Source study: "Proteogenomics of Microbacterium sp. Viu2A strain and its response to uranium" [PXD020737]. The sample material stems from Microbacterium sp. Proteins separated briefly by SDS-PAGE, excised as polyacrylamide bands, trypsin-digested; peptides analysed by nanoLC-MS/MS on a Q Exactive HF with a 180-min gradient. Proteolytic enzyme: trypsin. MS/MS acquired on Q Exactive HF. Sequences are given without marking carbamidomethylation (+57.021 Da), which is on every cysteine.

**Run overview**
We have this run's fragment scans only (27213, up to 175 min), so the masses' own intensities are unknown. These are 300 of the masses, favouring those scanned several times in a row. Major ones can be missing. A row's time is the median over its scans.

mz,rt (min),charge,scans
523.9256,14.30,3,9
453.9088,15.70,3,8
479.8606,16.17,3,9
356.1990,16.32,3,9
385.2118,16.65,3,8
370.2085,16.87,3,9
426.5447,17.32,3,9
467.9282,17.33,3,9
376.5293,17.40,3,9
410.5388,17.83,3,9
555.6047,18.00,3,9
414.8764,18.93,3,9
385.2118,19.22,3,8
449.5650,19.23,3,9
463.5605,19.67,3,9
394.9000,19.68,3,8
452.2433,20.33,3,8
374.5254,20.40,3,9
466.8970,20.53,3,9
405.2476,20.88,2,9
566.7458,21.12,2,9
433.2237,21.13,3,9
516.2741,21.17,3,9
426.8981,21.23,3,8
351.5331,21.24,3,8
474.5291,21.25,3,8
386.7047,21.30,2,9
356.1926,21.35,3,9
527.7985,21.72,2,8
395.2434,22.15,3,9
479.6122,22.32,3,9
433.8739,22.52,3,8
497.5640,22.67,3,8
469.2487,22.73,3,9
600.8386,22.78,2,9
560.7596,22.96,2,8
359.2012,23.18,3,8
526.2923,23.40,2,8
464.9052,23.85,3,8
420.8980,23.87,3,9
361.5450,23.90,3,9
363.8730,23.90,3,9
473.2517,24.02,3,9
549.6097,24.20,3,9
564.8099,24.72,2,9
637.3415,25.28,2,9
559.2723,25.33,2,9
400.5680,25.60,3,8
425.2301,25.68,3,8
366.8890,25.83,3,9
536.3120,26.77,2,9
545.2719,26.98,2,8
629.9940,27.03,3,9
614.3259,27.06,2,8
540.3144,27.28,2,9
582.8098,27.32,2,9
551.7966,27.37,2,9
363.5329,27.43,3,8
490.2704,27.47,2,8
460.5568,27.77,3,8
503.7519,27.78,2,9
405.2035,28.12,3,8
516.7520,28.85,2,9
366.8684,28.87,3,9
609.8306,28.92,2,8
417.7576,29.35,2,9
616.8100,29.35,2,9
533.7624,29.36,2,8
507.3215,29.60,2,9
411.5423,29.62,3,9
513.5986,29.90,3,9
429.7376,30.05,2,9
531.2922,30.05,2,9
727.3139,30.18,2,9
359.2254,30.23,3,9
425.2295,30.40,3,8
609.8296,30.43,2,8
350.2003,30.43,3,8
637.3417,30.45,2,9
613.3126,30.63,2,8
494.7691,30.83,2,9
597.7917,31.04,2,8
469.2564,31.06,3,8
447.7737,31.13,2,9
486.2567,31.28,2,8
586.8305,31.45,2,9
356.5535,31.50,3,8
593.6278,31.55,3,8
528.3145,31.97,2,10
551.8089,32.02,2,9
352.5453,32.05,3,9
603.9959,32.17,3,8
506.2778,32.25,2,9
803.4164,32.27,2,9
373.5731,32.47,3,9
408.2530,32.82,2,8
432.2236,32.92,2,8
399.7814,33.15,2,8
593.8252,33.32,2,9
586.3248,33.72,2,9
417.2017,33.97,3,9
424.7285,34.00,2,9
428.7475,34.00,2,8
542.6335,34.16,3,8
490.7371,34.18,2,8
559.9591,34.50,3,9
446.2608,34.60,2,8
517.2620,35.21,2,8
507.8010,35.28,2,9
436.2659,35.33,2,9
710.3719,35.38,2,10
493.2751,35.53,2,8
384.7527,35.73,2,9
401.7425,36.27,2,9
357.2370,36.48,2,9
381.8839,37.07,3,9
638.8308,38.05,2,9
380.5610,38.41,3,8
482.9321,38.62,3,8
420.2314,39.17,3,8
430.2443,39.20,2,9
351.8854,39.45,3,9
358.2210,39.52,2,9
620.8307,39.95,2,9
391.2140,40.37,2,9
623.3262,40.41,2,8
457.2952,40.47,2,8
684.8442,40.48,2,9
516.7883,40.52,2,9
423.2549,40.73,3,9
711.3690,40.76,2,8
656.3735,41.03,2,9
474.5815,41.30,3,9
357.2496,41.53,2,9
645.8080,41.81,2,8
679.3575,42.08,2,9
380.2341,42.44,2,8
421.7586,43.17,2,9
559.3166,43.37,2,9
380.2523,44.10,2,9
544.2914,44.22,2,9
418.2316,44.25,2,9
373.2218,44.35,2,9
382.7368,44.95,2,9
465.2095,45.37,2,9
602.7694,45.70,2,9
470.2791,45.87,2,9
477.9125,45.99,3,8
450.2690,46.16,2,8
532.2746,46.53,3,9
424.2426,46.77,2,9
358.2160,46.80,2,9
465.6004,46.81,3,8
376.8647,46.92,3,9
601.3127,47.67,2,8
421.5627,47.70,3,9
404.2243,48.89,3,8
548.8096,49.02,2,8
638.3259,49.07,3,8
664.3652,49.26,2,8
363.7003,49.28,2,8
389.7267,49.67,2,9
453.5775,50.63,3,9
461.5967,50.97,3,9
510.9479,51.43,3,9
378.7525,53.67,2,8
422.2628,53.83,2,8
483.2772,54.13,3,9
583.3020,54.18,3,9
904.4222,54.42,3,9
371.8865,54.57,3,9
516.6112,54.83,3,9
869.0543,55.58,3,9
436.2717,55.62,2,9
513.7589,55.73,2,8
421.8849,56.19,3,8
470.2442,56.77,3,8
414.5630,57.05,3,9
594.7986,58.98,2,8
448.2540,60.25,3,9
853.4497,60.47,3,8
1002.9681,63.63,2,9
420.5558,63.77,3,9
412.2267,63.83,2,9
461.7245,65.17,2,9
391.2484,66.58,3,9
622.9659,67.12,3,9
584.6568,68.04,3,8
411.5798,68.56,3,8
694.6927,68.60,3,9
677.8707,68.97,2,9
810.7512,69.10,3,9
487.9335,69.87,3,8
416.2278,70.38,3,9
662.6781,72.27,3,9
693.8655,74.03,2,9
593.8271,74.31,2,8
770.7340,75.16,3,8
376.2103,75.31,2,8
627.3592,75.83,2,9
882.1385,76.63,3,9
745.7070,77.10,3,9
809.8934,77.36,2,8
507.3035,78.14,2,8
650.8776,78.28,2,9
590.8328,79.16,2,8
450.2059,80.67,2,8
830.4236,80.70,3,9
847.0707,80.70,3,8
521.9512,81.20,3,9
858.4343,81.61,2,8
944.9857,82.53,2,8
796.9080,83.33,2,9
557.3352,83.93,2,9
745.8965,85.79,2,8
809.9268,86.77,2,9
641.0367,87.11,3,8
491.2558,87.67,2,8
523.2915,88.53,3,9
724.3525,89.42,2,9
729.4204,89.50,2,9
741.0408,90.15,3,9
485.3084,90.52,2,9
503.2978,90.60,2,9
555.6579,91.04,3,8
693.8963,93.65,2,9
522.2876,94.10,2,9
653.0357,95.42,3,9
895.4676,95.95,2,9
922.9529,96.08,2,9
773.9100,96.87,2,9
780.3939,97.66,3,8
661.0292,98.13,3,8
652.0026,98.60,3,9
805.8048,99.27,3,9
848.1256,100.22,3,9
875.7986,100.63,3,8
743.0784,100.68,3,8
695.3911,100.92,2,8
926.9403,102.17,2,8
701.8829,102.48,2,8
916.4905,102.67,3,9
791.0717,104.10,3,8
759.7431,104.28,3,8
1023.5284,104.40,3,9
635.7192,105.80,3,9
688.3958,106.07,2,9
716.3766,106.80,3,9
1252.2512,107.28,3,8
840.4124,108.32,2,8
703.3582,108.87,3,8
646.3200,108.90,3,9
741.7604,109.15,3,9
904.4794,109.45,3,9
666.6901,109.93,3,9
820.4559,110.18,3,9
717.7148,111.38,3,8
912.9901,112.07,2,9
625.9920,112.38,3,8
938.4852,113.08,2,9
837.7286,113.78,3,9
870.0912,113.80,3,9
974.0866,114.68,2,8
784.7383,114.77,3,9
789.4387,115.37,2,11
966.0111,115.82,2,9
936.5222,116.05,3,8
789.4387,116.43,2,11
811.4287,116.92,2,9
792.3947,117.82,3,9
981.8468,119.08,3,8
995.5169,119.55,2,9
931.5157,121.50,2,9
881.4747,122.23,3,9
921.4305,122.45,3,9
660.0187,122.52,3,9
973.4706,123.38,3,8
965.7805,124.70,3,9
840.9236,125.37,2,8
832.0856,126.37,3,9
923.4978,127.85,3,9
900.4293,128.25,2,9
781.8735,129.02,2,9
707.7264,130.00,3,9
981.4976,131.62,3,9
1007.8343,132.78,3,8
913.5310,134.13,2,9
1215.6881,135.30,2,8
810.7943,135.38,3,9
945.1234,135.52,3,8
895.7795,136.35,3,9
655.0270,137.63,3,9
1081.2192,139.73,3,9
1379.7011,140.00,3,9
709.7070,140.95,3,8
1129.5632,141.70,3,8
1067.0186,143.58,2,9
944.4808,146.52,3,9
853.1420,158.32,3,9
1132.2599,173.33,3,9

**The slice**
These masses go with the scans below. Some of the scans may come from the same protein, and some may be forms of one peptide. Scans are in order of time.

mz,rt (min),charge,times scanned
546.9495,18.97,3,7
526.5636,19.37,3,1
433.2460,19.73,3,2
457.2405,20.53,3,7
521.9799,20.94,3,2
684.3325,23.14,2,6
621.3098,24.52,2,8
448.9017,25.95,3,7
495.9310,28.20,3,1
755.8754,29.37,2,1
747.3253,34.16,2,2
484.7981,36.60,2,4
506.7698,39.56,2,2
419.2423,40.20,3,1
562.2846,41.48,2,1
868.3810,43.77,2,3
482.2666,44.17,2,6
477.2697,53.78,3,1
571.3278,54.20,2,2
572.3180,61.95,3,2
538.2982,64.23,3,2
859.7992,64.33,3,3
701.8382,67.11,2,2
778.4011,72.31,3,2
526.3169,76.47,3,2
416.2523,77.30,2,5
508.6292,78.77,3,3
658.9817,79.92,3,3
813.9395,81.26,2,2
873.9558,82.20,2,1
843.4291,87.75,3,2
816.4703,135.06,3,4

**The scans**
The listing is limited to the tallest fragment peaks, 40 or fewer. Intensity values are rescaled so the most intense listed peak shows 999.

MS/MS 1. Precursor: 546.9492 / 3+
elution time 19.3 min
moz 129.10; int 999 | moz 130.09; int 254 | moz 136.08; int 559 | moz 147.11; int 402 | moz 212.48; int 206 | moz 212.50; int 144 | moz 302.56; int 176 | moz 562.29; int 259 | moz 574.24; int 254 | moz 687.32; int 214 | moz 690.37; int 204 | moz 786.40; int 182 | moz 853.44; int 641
Proposed peptide: KDQSDLVYKNETAK
How sure: good, 90%
From: Protein translocase subunit SecA (secA, A0AAJ5V9M0, Microbacterium maritypicum)
Annotation:
  129.10 y1-H2O
  853.44 y7
  136.08 immonium Y
  147.11 y1
  562.29 y5
  574.24 b5
  130.09 y1-NH3
  687.32 b6
  690.37 y6
  786.40 b7

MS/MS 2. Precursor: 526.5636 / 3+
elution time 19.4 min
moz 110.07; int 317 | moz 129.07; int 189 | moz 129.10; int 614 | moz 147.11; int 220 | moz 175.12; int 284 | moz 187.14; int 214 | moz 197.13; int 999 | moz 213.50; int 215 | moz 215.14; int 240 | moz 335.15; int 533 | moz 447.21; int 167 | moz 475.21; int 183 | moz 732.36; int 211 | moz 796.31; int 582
Proposed peptide: RSCAHGICGSDAMR
How sure: good, 90%
From: Succinate dehydrogenase iron-sulfur subunit (NMQ05_06185, A0ACD4B9V7, Microbacterium maritypicum)
Annotation:
  796.31 y7
  335.15 b6++
  110.07 immonium H
  175.12 y1
  475.21 b4
  447.21 a4

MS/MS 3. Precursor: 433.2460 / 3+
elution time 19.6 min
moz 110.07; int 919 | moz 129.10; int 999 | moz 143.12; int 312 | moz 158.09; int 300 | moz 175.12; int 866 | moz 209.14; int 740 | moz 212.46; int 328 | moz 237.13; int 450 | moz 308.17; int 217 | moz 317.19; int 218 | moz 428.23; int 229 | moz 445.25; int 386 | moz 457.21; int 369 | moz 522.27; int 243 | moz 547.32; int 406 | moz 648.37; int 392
Proposed peptide: HVAVDKTGTLTR
How sure: firm, 99%
From: Cation-translocating P-type ATPase (PWF71_01440, A0AAJ5VEA4, Microbacterium maritypicum)
Annotation:
  110.07 immonium H
  175.12 y1
  209.14 a2
  237.13 b2
  547.32 y5
  648.37 y6
  158.09 y1-NH3
  522.27 b5
  308.17 b3

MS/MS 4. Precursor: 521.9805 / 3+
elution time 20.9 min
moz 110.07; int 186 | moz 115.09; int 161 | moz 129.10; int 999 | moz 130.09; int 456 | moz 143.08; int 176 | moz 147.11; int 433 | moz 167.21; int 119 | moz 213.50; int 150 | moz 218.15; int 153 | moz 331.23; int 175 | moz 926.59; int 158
Proposed peptide: AATEHKGKPTVILAK
How sure: good, 90%
From: Pyruvate dehydrogenase (Acetyl-transferring), homodimeric type (aceE, A0ACD4BAR4, Microbacterium maritypicum)
Annotation:
  129.10 y1-H2O
  130.09 y1-NH3
  147.11 y1
  110.07 immonium H
  143.08 b2
  331.23 y3
  115.09 a2
  218.15 y2

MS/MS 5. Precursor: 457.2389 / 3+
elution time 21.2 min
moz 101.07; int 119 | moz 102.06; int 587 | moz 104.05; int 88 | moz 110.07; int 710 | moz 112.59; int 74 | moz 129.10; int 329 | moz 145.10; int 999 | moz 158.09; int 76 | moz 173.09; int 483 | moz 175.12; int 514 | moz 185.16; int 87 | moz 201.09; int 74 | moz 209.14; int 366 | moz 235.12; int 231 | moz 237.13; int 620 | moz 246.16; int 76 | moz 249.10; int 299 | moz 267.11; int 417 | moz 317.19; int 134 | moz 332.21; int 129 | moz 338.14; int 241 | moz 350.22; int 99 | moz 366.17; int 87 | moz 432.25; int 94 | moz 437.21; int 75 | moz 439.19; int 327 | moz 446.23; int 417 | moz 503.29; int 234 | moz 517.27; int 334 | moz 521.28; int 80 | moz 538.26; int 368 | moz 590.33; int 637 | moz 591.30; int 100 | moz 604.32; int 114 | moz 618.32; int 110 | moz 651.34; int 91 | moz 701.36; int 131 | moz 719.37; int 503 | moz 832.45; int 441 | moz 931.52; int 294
Proposed peptide: TAEHVIESAERK
How sure: firm, 99%
From: Uncharacterized protein (MLI01_28570, A0A4Y4BB27, Microbacterium maritypicum)
Annotation:
  145.10 a2
  110.07 immonium H
  590.33 y5
  102.06 immonium E
  719.37 y6
  173.09 b2
  832.45 y7
  267.11 int EH
  538.26 b5
  129.10 y1-H2O
  439.19 b4
  249.10 int EH-H2O
  931.52 y8
  338.14 int AEH
  503.29 y4
  701.36 y6-H2O
  432.25 y3
  651.34 b6
  437.21 int AEHV
  201.09 int AE
Further peaks fit a co-eluting peptide: HVINGTETAEAAR (3+, m/z 456.90): y1 175.12, b2 237.13, y2 246.16, y3 317.19, b3 350.22, y4 446.23, y5 517.27, b5 521.28, y6 618.32

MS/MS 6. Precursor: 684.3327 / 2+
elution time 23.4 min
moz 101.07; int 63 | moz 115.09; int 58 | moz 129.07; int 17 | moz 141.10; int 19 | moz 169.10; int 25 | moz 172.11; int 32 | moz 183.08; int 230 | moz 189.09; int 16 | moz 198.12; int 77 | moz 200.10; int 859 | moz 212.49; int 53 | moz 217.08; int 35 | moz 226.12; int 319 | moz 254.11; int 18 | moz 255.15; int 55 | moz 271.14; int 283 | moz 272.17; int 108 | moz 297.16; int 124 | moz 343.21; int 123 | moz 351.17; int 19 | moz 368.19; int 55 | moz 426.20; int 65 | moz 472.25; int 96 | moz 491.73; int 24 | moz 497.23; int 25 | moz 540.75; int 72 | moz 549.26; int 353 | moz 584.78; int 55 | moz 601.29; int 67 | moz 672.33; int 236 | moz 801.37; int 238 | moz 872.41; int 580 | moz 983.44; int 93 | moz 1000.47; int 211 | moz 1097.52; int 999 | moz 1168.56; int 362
Proposed peptide: AQAPQAEAEEAPR
How sure: firm, 99%
From: Protein translocase subunit SecA (secA, A0AAJ5V9M0, Microbacterium maritypicum)
Annotation:
  1097.52 y10
  200.10 b2
  872.41 y8
  1168.56 y11
  549.26 y10++
  226.12 int PQ
  271.14 b3
  801.37 y7
  672.33 y6
  183.08 b2-NH3
  1000.47 y9
  297.16 int QAP
  343.21 y3
  272.17 y2
  472.25 y4
  983.44 y9-NH3
  198.12 int PQ-CO
  540.75 y10-NH3++
  601.29 y5
  426.20 int PQAE
  101.07 immonium Q
  368.19 b4
  255.15 y2-NH3
  584.78 y11++
  172.11 a2
  169.10 int AP
  497.23 int PQAEA
  491.73 y9-H2O++
  141.10 int AP-CO
  351.17 b4-NH3
  254.11 b3-NH3

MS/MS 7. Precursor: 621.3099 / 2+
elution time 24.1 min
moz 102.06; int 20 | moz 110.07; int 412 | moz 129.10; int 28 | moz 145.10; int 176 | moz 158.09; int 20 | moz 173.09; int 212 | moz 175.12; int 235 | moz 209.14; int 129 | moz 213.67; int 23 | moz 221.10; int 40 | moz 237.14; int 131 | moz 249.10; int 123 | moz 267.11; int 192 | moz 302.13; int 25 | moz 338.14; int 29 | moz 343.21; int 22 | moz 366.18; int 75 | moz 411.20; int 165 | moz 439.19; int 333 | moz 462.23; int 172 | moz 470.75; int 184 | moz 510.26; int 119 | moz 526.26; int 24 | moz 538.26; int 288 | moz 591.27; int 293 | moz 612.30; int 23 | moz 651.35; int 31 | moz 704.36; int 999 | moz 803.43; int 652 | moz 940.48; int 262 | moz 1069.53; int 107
Against scan 5, the neutral mass is about 128.09 Da lighter. Shared peaks include that scan's b2, b4, b5 and b6. Moved by the same mass: scan 5's y5 to 462.23 (y4 here), y6 to 591.27 (y5 here), y7 to 704.36 (y6 here), y8 to 803.43 (y7 here).
Proposed peptide: TAEHVIESAER
How sure: firm, 99%
From: Uncharacterized protein (MLI01_28570, A0A4Y4BB27, Microbacterium maritypicum)
Annotation:
  704.36 y6
  803.43 y7
  110.07 immonium H
  439.19 b4
  591.27 y5
  538.26 b5
  940.48 y8
  175.12 y1
  173.09 b2
  267.11 int EH
  470.75 y8++
  145.10 a2
  462.23 y4
  411.20 a4
  237.14 int HV
  209.14 int HV-CO
  249.10 int EH-H2O
  510.26 a5
  1069.53 y9
  366.18 int EHV
  651.35 b6
  338.14 int AEH
  302.13 b3
  526.26 y9-H2O++
  612.30 precursor-H2O++
  158.09 y1-NH3
  102.06 immonium E

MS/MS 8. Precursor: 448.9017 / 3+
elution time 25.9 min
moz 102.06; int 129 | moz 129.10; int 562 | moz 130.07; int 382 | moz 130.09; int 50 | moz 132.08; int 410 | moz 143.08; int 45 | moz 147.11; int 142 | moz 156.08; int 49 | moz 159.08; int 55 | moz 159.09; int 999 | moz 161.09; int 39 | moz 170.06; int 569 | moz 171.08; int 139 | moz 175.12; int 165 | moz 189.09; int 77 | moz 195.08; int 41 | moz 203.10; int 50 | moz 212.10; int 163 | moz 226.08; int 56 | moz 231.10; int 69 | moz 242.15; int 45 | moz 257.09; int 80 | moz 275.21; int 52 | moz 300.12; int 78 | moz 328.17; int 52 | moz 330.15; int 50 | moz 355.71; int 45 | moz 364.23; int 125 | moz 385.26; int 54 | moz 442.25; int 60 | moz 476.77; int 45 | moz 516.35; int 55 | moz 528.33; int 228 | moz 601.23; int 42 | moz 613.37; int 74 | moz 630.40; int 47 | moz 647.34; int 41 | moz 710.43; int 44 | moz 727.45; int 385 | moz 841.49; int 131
Proposed peptide: WSTENPNLQKK
How sure: firm, 99%
From: Class 1b ribonucleoside-diphosphate reductase subunit beta (nrdF, A0ACD4B3N1, Microbacterium maritypicum)
Annotation:
  159.09 immonium W
  129.10 y1-H2O
  727.45 y6
  147.11 y1
  841.49 y7
  102.06 immonium E
  364.23 y6++
  613.37 y5-NH3
  516.35 y4
  385.26 y3-H2O
  275.21 y2
  130.09 y1-NH3
  630.40 y5
  355.71 y6-NH3++
  710.43 y6-NH3
  601.23 b5-NH3

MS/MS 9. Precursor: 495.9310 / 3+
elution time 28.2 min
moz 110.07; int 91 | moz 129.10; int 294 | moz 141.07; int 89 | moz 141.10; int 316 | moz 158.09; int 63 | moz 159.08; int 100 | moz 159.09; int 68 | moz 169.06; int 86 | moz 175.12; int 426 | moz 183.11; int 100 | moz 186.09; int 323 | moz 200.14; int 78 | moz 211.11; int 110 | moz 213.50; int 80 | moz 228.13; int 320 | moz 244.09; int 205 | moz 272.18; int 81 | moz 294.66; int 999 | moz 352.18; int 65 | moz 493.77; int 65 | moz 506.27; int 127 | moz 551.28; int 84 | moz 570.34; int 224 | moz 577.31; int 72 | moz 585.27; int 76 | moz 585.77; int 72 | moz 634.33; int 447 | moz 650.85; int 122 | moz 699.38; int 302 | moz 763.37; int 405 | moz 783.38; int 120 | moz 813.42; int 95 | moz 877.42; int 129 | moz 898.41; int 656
Proposed peptide: ANAKDDVAQELRR
How sure: good, 90%
From: Mechanosensitive ion channel (F6W70_07940, A0AAD4A017, Microbacterium maritypicum)
Annotation:
  175.12 y1
  186.09 b2
  650.85 y11++
  169.06 b2-NH3
  551.28 y9++
  493.77 y8++
  158.09 a2

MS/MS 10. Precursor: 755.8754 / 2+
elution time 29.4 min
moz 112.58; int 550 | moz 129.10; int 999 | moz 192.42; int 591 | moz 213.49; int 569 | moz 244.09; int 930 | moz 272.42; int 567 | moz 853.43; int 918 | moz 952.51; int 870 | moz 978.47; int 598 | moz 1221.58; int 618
Proposed peptide: DQSDLVYKNETAK
How sure: good, 90%
From: Protein translocase subunit SecA (secA, A0AAJ5V9M0, Microbacterium maritypicum)
Annotation:
  129.10 y1-H2O
  244.09 b2
  853.43 y7
  952.51 y8

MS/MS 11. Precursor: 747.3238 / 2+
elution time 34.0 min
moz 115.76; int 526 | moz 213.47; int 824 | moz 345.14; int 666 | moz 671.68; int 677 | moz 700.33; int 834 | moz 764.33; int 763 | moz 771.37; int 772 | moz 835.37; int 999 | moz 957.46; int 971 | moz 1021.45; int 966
Proposed peptide: TGDAQWAAGDQM(ox)AR
How sure: good, 90%
From: Pyruvate dehydrogenase (Acetyl-transferring), homodimeric type (aceE, A0ACD4BAR4, Microbacterium maritypicum)
Annotation:
  835.37 y8
  957.46 y9-CH4SO
  1021.45 y9
  700.33 y7-CH4SO
  771.37 y8-CH4SO
  764.33 y7
  345.14 b4

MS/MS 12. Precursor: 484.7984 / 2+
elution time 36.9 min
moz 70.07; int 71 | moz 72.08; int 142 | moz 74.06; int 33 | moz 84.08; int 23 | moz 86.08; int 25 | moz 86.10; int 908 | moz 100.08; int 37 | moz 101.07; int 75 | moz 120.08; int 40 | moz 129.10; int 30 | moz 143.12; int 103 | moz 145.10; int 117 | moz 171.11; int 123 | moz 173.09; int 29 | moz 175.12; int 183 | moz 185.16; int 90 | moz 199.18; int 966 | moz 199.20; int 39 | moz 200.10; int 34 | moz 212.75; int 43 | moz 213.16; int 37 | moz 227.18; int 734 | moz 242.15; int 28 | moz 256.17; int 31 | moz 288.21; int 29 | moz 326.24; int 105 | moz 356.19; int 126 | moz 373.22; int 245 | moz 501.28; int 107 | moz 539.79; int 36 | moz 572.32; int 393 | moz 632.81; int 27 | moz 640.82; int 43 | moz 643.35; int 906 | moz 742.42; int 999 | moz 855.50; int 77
Proposed peptide: LLVAAQPTR
How sure: firm, 99%
From: ABC transporter ATP-binding protein (NMQ05_06235, A0ACD4B9D9, Microbacterium maritypicum)
Annotation:
  742.42 y7
  199.18 a2
  86.10 immonium L/I
  643.35 y6
  227.18 b2
  572.32 y5
  373.22 y3
  175.12 y1
  72.08 immonium V
  356.19 y3-NH3
  171.11 int VA
  501.28 y4
  326.24 b3
  143.12 int VA-CO
  185.16 int LV-CO
  855.50 y8
  101.07 immonium Q
  70.07 immonium P
  213.16 int LV
  200.10 int AQ
  74.06 immonium T
  242.15 int VAA

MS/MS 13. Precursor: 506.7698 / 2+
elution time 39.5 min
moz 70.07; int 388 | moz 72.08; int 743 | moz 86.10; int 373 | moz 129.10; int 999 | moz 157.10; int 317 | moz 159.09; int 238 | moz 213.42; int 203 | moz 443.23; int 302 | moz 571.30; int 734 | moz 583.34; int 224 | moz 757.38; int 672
Proposed peptide: GVVWQGNPR
How sure: firm, 99%
From: Trimethylamine monooxygenase (PWF71_00465, A0AAJ5VBF2, Microbacterium maritypicum)
Annotation:
  129.10 a2
  72.08 immonium V
  571.30 y5
  757.38 y6
  70.07 immonium P
  157.10 b2
  443.23 y4
  159.09 immonium W

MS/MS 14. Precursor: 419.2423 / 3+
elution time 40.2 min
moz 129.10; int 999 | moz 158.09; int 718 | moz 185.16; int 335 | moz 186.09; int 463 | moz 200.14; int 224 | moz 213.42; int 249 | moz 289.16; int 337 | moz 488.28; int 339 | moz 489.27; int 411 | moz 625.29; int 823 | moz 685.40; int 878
Proposed peptide: NASGKLPVSIGGR
How sure: good, 90%
From: Alanine racemase (alr_2, A0A4Y4B844, Microbacterium maritypicum)
Annotation:
  685.40 y7
  158.09 a2
  186.09 b2
  489.27 y5
  289.16 y3

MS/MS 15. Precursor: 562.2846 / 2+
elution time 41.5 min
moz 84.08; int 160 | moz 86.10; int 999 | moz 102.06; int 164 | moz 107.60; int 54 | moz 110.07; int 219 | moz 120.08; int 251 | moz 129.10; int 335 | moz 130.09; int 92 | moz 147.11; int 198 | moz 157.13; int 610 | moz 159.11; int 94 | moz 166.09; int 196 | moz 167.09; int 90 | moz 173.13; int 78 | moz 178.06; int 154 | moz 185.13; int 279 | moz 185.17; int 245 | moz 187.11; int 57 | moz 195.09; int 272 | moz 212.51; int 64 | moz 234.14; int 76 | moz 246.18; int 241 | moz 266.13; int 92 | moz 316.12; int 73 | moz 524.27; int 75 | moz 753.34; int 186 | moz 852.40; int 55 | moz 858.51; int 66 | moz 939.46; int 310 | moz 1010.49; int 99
Proposed peptide: LASVNDYDVK
How sure: firm, 99%
From: Cupin domain-containing protein (F6W70_13995, A0AAD3X262, Microbacterium maritypicum)
Annotation:
  86.10 immonium L/I
  157.13 a2
  129.10 y1-H2O
  939.46 y8
  185.13 b2
  246.18 y2
  147.11 y1
  753.34 y6
  84.08 immonium K-NH3
  1010.49 y9
  159.11 int SV-CO
  130.09 y1-NH3
  524.27 y4
  187.11 int SV
  852.40 y7

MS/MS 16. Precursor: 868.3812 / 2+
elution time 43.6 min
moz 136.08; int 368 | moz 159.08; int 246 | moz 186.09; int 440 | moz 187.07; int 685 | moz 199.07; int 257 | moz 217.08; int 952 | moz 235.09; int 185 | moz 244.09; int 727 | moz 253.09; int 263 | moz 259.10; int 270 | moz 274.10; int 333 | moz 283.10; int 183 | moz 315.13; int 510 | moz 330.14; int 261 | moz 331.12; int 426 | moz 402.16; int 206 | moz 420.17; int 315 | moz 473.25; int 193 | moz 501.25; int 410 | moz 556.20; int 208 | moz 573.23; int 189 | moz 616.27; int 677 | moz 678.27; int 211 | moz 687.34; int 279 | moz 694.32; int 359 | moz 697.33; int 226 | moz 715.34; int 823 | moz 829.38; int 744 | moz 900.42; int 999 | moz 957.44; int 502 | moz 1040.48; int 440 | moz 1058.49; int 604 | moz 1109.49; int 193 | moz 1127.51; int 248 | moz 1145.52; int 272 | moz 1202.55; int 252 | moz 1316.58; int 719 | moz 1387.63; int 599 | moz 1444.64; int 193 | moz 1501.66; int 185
Proposed peptide: YSLHDVNAGTSGNAGGES
How sure: firm, 99%
From: Pyruvate dehydrogenase (Acetyl-transferring), homodimeric type (aceE, A0ACD4BAR4, Microbacterium maritypicum)
Annotation:
  900.42 b8
  217.08 y2-H2O
  715.34 b6
  829.38 b7
  244.09 int GGE
  1316.58 b13
  187.07 int GE
  616.27 b5
  1058.49 b10
  1387.63 b14
  315.13 int AGGE
  957.44 b9
  186.09 int NA
  1040.48 b10-H2O
  331.12 y4-H2O
  501.25 b4
  136.08 immonium Y
  694.32 b14++
  274.10 y3-H2O
  420.17 y5
  687.34 a6
  1145.52 b11
  259.10 int SGN
  253.09 int HD
  330.14 int SGNA
  1202.55 b12
  1127.51 b11-H2O
  159.08 int GT
  697.33 b6-H2O
  678.27 y8
  402.16 y5-H2O
  473.25 a4
  1444.64 b15
  573.23 y7-H2O
  235.09 y2
  1501.66 b16

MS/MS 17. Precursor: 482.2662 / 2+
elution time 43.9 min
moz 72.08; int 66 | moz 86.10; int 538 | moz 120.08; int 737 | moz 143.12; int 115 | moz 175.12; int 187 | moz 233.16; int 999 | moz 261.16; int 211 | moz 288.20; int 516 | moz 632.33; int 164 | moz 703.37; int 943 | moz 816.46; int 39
Proposed peptide: FIATQDIR
How sure: firm, 99%
From: CDP-glycerol glycerophosphotransferase family protein (NMQ05_11555, A0ACD4B2J5, Microbacterium maritypicum)
Annotation:
  233.16 a2
  703.37 y6
  120.08 immonium F
  86.10 immonium L/I
  288.20 y2
  261.16 b2
  175.12 y1
  632.33 y5
  816.46 y7

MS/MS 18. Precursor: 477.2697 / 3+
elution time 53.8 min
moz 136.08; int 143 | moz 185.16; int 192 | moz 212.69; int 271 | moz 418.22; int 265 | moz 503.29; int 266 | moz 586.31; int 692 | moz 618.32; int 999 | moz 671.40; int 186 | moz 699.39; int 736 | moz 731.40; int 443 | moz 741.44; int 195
Proposed peptide: FRNPALIDTVQR
How sure: good, 90%
From: Mannitol-1-phosphate 5-dehydrogenase (mtlD, A0A4Y4B8U3, Microbacterium maritypicum)
Annotation:
  618.32 y5
  699.39 b6
  586.31 b5
  731.40 y6
  503.29 y4
  418.22 b3
  671.40 a6

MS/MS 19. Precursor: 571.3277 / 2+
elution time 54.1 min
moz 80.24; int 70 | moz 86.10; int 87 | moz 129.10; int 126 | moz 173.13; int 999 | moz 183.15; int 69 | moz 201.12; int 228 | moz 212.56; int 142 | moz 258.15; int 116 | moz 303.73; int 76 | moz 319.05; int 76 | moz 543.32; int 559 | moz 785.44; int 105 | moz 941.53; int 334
Proposed peptide: TVGVLEPGIEK
How sure: good, 90%
From: Protein translocase subunit SecA (secA, A0AAJ5V9M0, Microbacterium maritypicum)
Annotation:
  173.13 a2
  543.32 y5
  941.53 y9
  201.12 b2
  129.10 y1-H2O
  258.15 b3
  785.44 y7
  86.10 immonium L/I

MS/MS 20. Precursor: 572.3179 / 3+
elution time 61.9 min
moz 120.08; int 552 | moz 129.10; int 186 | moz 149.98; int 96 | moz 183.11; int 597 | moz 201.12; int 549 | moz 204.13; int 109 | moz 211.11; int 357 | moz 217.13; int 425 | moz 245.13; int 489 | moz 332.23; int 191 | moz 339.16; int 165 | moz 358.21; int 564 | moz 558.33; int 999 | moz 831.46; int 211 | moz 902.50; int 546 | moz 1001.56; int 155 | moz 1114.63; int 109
Proposed peptide: EVQPFLVASSVPEKGK
How sure: good, 90%
From: Succinate dehydrogenase iron-sulfur subunit (NMQ05_06185, A0ACD4B9V7, Microbacterium maritypicum)
Annotation:
  558.33 y5
  358.21 int PFL
  120.08 immonium F
  201.12 a2
  902.50 y9
  245.13 int PF
  217.13 int PF-CO
  211.11 b2-H2O
  831.46 y8
  332.23 y3
  129.10 y1-H2O
  339.16 b3-H2O
  1001.56 y10
  1114.63 y11
  204.13 y2

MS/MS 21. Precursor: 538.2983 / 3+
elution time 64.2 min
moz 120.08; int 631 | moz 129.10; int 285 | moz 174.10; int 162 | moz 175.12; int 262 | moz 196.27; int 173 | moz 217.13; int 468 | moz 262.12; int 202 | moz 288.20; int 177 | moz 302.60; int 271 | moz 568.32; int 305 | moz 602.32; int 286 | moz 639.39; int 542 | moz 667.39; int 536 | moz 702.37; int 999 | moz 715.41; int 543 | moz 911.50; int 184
Proposed peptide: RPGTVGVPFPSTEIR
How sure: good, 90%
From: Long-chain fatty acid--CoA ligase (F6W70_13985, A0AAD3X2U7, Microbacterium maritypicum)
Annotation:
  702.37 y6
  120.08 immonium F
  639.39 a7
  667.39 b7
  568.32 b6
  175.12 y1
  911.50 b9
  288.20 y2

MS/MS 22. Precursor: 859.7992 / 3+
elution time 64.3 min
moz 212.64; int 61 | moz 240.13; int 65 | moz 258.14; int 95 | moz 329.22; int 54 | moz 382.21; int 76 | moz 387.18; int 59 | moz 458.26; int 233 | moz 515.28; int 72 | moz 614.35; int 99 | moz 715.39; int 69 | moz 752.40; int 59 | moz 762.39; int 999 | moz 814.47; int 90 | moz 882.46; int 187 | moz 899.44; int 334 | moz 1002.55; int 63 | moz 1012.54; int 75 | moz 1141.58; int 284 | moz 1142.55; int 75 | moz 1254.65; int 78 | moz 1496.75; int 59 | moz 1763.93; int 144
Proposed peptide: TVKETGVVPAVNQIELHPAYQQR
How sure: good, 90%
From: 2,5-diketo-D-gluconic acid reductase (MLI01_06650, A0A4Y4B5M7, Microbacterium maritypicum)
Annotation:
  762.39 y6
  899.44 y7
  1141.58 y9
  458.26 b4
  882.46 y15++
  1763.93 y15
  258.14 int KE
  814.47 b8
  1254.65 y10
  382.21 int PAVN
  1012.54 y8
  715.39 b7
  240.13 int KE-H2O
  1496.75 y12
  387.18 int ETGV
  329.22 b3

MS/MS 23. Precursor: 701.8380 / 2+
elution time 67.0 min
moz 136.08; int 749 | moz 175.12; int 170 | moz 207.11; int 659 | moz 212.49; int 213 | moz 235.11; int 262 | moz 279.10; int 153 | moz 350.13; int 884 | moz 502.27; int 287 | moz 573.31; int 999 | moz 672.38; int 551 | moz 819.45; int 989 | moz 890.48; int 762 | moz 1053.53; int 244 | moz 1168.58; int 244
Proposed peptide: AYDYAFVAGQAAR
How sure: good, 90%
From: CDP-glycerol glycerophosphotransferase family protein (NMQ05_11555, A0ACD4B2J5, Microbacterium maritypicum)
Annotation:
  573.31 y6
  819.45 y8
  350.13 b3
  890.48 y9
  136.08 immonium Y
  207.11 a2
  672.38 y7
  502.27 y5
  235.11 b2
  1053.53 y10
  1168.58 y11
  175.12 y1
  279.10 int YD

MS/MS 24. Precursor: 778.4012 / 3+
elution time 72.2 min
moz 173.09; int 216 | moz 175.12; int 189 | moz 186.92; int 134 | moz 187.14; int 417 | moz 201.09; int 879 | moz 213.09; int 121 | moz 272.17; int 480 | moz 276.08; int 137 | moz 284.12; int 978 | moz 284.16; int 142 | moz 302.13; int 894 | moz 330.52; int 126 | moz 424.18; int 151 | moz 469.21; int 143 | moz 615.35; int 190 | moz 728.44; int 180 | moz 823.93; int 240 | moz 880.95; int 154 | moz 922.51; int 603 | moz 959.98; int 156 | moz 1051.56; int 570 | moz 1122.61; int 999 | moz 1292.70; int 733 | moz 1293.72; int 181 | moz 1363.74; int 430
Proposed peptide: AETLSAGGPGEAGIAEGHLQQALR
How sure: firm, 99%
From: LemA family protein (F6W70_05135, A0A4Y4B5M3, Microbacterium maritypicum)
Annotation:
  1122.61 y10
  284.12 b3-H2O
  302.13 b3
  201.09 b2
  1292.70 y12
  922.51 y8
  1051.56 y9
  1363.74 y13
  823.93 y16++
  173.09 a2
  615.35 y5
  175.12 y1
  728.44 y6
  959.98 y20++
  880.95 y18++

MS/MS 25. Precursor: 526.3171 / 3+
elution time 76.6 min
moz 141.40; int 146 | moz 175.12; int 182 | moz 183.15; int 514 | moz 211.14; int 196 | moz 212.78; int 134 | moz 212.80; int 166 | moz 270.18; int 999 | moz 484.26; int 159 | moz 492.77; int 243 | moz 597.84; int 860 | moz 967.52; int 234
Proposed peptide: LGVIPIPTNRPMIR
How sure: good, 90%
From: Protein translocase subunit SecA (secA, A0AAJ5V9M0, Microbacterium maritypicum)
Annotation:
  270.18 b3
  597.84 y10++
  183.15 int IP-CO
  492.77 y8++
  967.52 y8-NH3
  211.14 int IP
  175.12 y1
  484.26 y8-NH3++

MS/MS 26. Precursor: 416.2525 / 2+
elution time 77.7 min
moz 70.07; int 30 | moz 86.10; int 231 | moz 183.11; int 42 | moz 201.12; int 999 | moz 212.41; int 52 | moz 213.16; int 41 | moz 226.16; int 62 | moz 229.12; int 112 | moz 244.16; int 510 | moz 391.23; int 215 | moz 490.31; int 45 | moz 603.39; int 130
Proposed peptide: DIIVFPK
How sure: firm, 99%
From: 2,5-diketo-D-gluconic acid reductase (MLI01_06650, A0A4Y4B5M7, Microbacterium maritypicum)
Annotation:
  201.12 a2
  244.16 y2
  86.10 immonium L/I
  391.23 y3
  603.39 y5
  229.12 b2
  226.16 y2-H2O
  490.31 y4
  213.16 int IV
  70.07 immonium P

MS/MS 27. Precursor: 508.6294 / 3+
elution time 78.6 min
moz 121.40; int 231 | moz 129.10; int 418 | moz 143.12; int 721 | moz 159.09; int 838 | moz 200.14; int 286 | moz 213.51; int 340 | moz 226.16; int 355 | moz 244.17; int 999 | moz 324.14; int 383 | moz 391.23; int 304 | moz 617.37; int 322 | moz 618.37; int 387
Proposed peptide: WHLQKDIIVFPK
How sure: good, 90%
From: 2,5-diketo-D-gluconic acid reductase (MLI01_06650, A0A4Y4B5M7, Microbacterium maritypicum)
Annotation:
  244.17 y2
  159.09 immonium W
  129.10 y1-H2O
  324.14 b2
  226.16 y2-H2O
  391.23 y3

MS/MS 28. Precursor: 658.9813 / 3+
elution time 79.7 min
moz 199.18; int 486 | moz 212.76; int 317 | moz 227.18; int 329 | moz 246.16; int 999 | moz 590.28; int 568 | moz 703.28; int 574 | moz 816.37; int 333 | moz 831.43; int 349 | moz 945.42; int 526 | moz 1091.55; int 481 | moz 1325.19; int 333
Proposed peptide: NRDMADLEAQLQAASDAR
How sure: good, 90%
From: 2-amino-3-ketobutyrate coenzyme A ligase (kbl, A0AAD3X5W5, Microbacterium maritypicum)
Annotation:
  246.16 y2
  703.28 b6
  590.28 y6
  945.42 b8
  831.43 y8
  816.37 b7

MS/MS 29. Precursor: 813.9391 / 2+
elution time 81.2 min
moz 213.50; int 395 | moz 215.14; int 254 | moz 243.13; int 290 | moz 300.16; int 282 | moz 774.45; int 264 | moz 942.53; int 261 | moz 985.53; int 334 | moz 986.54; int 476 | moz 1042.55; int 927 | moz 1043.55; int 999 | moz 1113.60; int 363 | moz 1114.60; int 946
Proposed peptide: EIVTAAGPDAETLLAR
How sure: good, 90%
From: Mannitol-1-phosphate 5-dehydrogenase (mtlD, A0A4Y4B8U3, Microbacterium maritypicum)
Annotation:
  1043.55 y10 13C
  1042.55 y10
  1113.60 y11
  985.53 y9
  243.13 b2
  215.14 a2

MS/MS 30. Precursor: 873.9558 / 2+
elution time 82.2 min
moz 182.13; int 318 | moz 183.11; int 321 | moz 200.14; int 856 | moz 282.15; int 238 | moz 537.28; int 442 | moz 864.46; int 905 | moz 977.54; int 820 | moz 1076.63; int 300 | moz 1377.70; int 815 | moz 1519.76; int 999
Proposed peptide: QVAAGEDVILVDQYAR
How sure: good, 90%
From: SGNH/GDSL hydrolase family protein (F6W70_16070, A0AAD3WZN1, Microbacterium maritypicum)
Annotation:
  1519.76 y14
  864.46 y7
  200.14 a2
  977.54 y8
  1377.70 y12
  537.28 y4
  1076.63 y9
  282.15 b3-NH3

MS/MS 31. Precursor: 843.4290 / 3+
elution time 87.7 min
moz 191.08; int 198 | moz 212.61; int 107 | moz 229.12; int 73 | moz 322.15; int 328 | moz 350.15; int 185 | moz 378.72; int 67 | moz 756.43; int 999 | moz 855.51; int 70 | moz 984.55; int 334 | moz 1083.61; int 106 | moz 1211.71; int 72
Proposed peptide: YWAGEKAPNNWQVEVPGGTLGVR
How sure: tentative, 60%
From: Diaminopimelate epimerase (dapF, A0ACD4B236, Microbacterium maritypicum), if the peptide is right
Annotation:
  756.43 y8
  984.55 y10
  322.15 a2
  350.15 b2
  1083.61 y11
  229.12 int VE
  855.51 y9
  378.72 y8++

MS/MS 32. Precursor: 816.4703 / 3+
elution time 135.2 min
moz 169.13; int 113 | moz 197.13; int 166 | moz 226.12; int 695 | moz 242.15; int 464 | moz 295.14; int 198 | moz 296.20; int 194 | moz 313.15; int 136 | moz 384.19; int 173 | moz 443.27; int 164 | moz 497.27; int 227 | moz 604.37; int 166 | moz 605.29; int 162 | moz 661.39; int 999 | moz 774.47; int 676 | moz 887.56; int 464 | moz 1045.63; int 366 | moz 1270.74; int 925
Proposed peptide: LIERTGGSVIPFLAVPRHETVR
How sure: speculative, 35%
From: HTH luxR-type domain-containing protein (DC432_09370, A0A2T7WFQ1, Microbacterium testaceum), if the peptide is right
Annotation:
  1270.74 b12
  497.27 y8++

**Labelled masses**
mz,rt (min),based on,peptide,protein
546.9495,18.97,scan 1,KDQSDLVYKNETAK,secA
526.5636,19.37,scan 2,RSCAHGICGSDAMR,Succinate dehydrogenase iron-sulfur subunit (A0ACD4B9V7)
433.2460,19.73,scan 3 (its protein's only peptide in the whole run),HVAVDKTGTLTR,Cation-translocating P-type ATPase (A0AAJ5VEA4) (rests on one peptide)
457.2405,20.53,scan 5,TAEHVIESAERK,Uncharacterized protein (A0A4Y4BB27)
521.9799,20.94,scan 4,AATEHKGKPTVILAK,aceE
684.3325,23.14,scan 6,AQAPQAEAEEAPR,secA
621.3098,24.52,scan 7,TAEHVIESAER,Uncharacterized protein (A0A4Y4BB27)
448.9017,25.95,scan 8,WSTENPNLQKK,nrdF
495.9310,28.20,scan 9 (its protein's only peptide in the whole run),ANAKDDVAQELRR,Mechanosensitive ion channel (A0AAD4A017) (rests on one peptide)
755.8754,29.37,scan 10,DQSDLVYKNETAK,secA
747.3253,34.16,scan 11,TGDAQWAAGDQM(ox)AR,aceE
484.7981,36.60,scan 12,LLVAAQPTR,ABC transporter ATP-binding protein (A0ACD4B9D9)
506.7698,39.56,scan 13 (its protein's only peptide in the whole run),GVVWQGNPR,Trimethylamine monooxygenase (A0AAJ5VBF2) (rests on one peptide)
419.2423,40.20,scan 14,NASGKLPVSIGGR,Alanine racemase (A0A4Y4B844)
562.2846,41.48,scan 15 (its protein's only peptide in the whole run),LASVNDYDVK,Cupin domain-containing protein (A0AAD3X262) (rests on one peptide)
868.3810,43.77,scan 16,YSLHDVNAGTSGNAGGES,aceE
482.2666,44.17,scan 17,FIATQDIR,CDP-glycerol glycerophosphotransferase family protein (A0ACD4B2J5)
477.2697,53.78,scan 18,FRNPALIDTVQR,mtlD
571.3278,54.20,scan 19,TVGVLEPGIEK,secA
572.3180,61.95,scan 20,EVQPFLVASSVPEKGK,Succinate dehydrogenase iron-sulfur subunit (A0ACD4B9V7)
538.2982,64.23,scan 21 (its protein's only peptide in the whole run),RPGTVGVPFPSTEIR,Long-chain fatty acid--CoA ligase (A0AAD3X2U7) (rests on one peptide)
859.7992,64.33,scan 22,TVKETGVVPAVNQIELHPAYQQR,"2,5-diketo-D-gluconic acid reductase (A0A4Y4B5M7)"
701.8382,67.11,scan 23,AYDYAFVAGQAAR,CDP-glycerol glycerophosphotransferase family protein (A0ACD4B2J5)
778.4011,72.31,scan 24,AETLSAGGPGEAGIAEGHLQQALR,LemA family protein (A0A4Y4B5M3)
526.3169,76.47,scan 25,LGVIPIPTNRPMIR,secA
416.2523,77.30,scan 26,DIIVFPK,"2,5-diketo-D-gluconic acid reductase (A0A4Y4B5M7)"
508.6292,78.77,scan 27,WHLQKDIIVFPK,"2,5-diketo-D-gluconic acid reductase (A0A4Y4B5M7)"
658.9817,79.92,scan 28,NRDMADLEAQLQAASDAR,kbl
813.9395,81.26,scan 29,EIVTAAGPDAETLLAR,mtlD
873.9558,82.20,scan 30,QVAAGEDVILVDQYAR,SGNH/GDSL hydrolase family protein (A0AAD3WZN1)
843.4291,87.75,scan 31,YWAGEKAPNNWQVEVPGGTLGVR (uncertain),"dapF, if the peptide is right"
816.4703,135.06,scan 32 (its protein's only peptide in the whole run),LIERTGGSVIPFLAVPRHETVR (only a guess),"HTH luxR-type domain-containing protein (A0A2T7WFQ1), if the peptide is right (rests on one peptide)"

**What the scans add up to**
- Scans 1, 6, 10, 19 and 25: 5 peptides of Protein translocase subunit SecA (secA, A0AAJ5V9M0, Microbacterium maritypicum). These scans cover residues 260-270, 389-416 and 893-905 of its 933 residues.
- Scans 2 and 20: 2 peptides of Succinate dehydrogenase iron-sulfur subunit (NMQ05_06185, A0ACD4B9V7, Microbacterium maritypicum). These scans cover residues 72-85 and 134-149 of its 255 residues.
- Scans 4, 11 and 16: 3 peptides of Pyruvate dehydrogenase (Acetyl-transferring), homodimeric type (aceE, A0ACD4BAR4, Microbacterium maritypicum). These scans cover residues 384-398, 620-633 and 891-908 of its 908 residues.
- Scans 5 and 7: 2 peptides of Uncharacterized protein (MLI01_28570, A0A4Y4BB27, Microbacterium maritypicum). These scans cover residues 2-13 of its 95 residues.
- Scans 17 and 23: 2 peptides of CDP-glycerol glycerophosphotransferase family protein (NMQ05_11555, A0ACD4B2J5, Microbacterium maritypicum). These scans cover residues 107-114 and 156-168 of its 427 residues.
- Scans 18 and 29: 2 peptides of Mannitol-1-phosphate 5-dehydrogenase (mtlD, A0A4Y4B8U3, Microbacterium maritypicum). These scans cover residues 133-148 and 278-289 of its 385 residues.
- Scans 22, 26 and 27: 3 peptides of 2,5-diketo-D-gluconic acid reductase (MLI01_06650, A0A4Y4B5M7, Microbacterium maritypicum). These scans cover residues 149-171 and 221-232 of its 278 residues.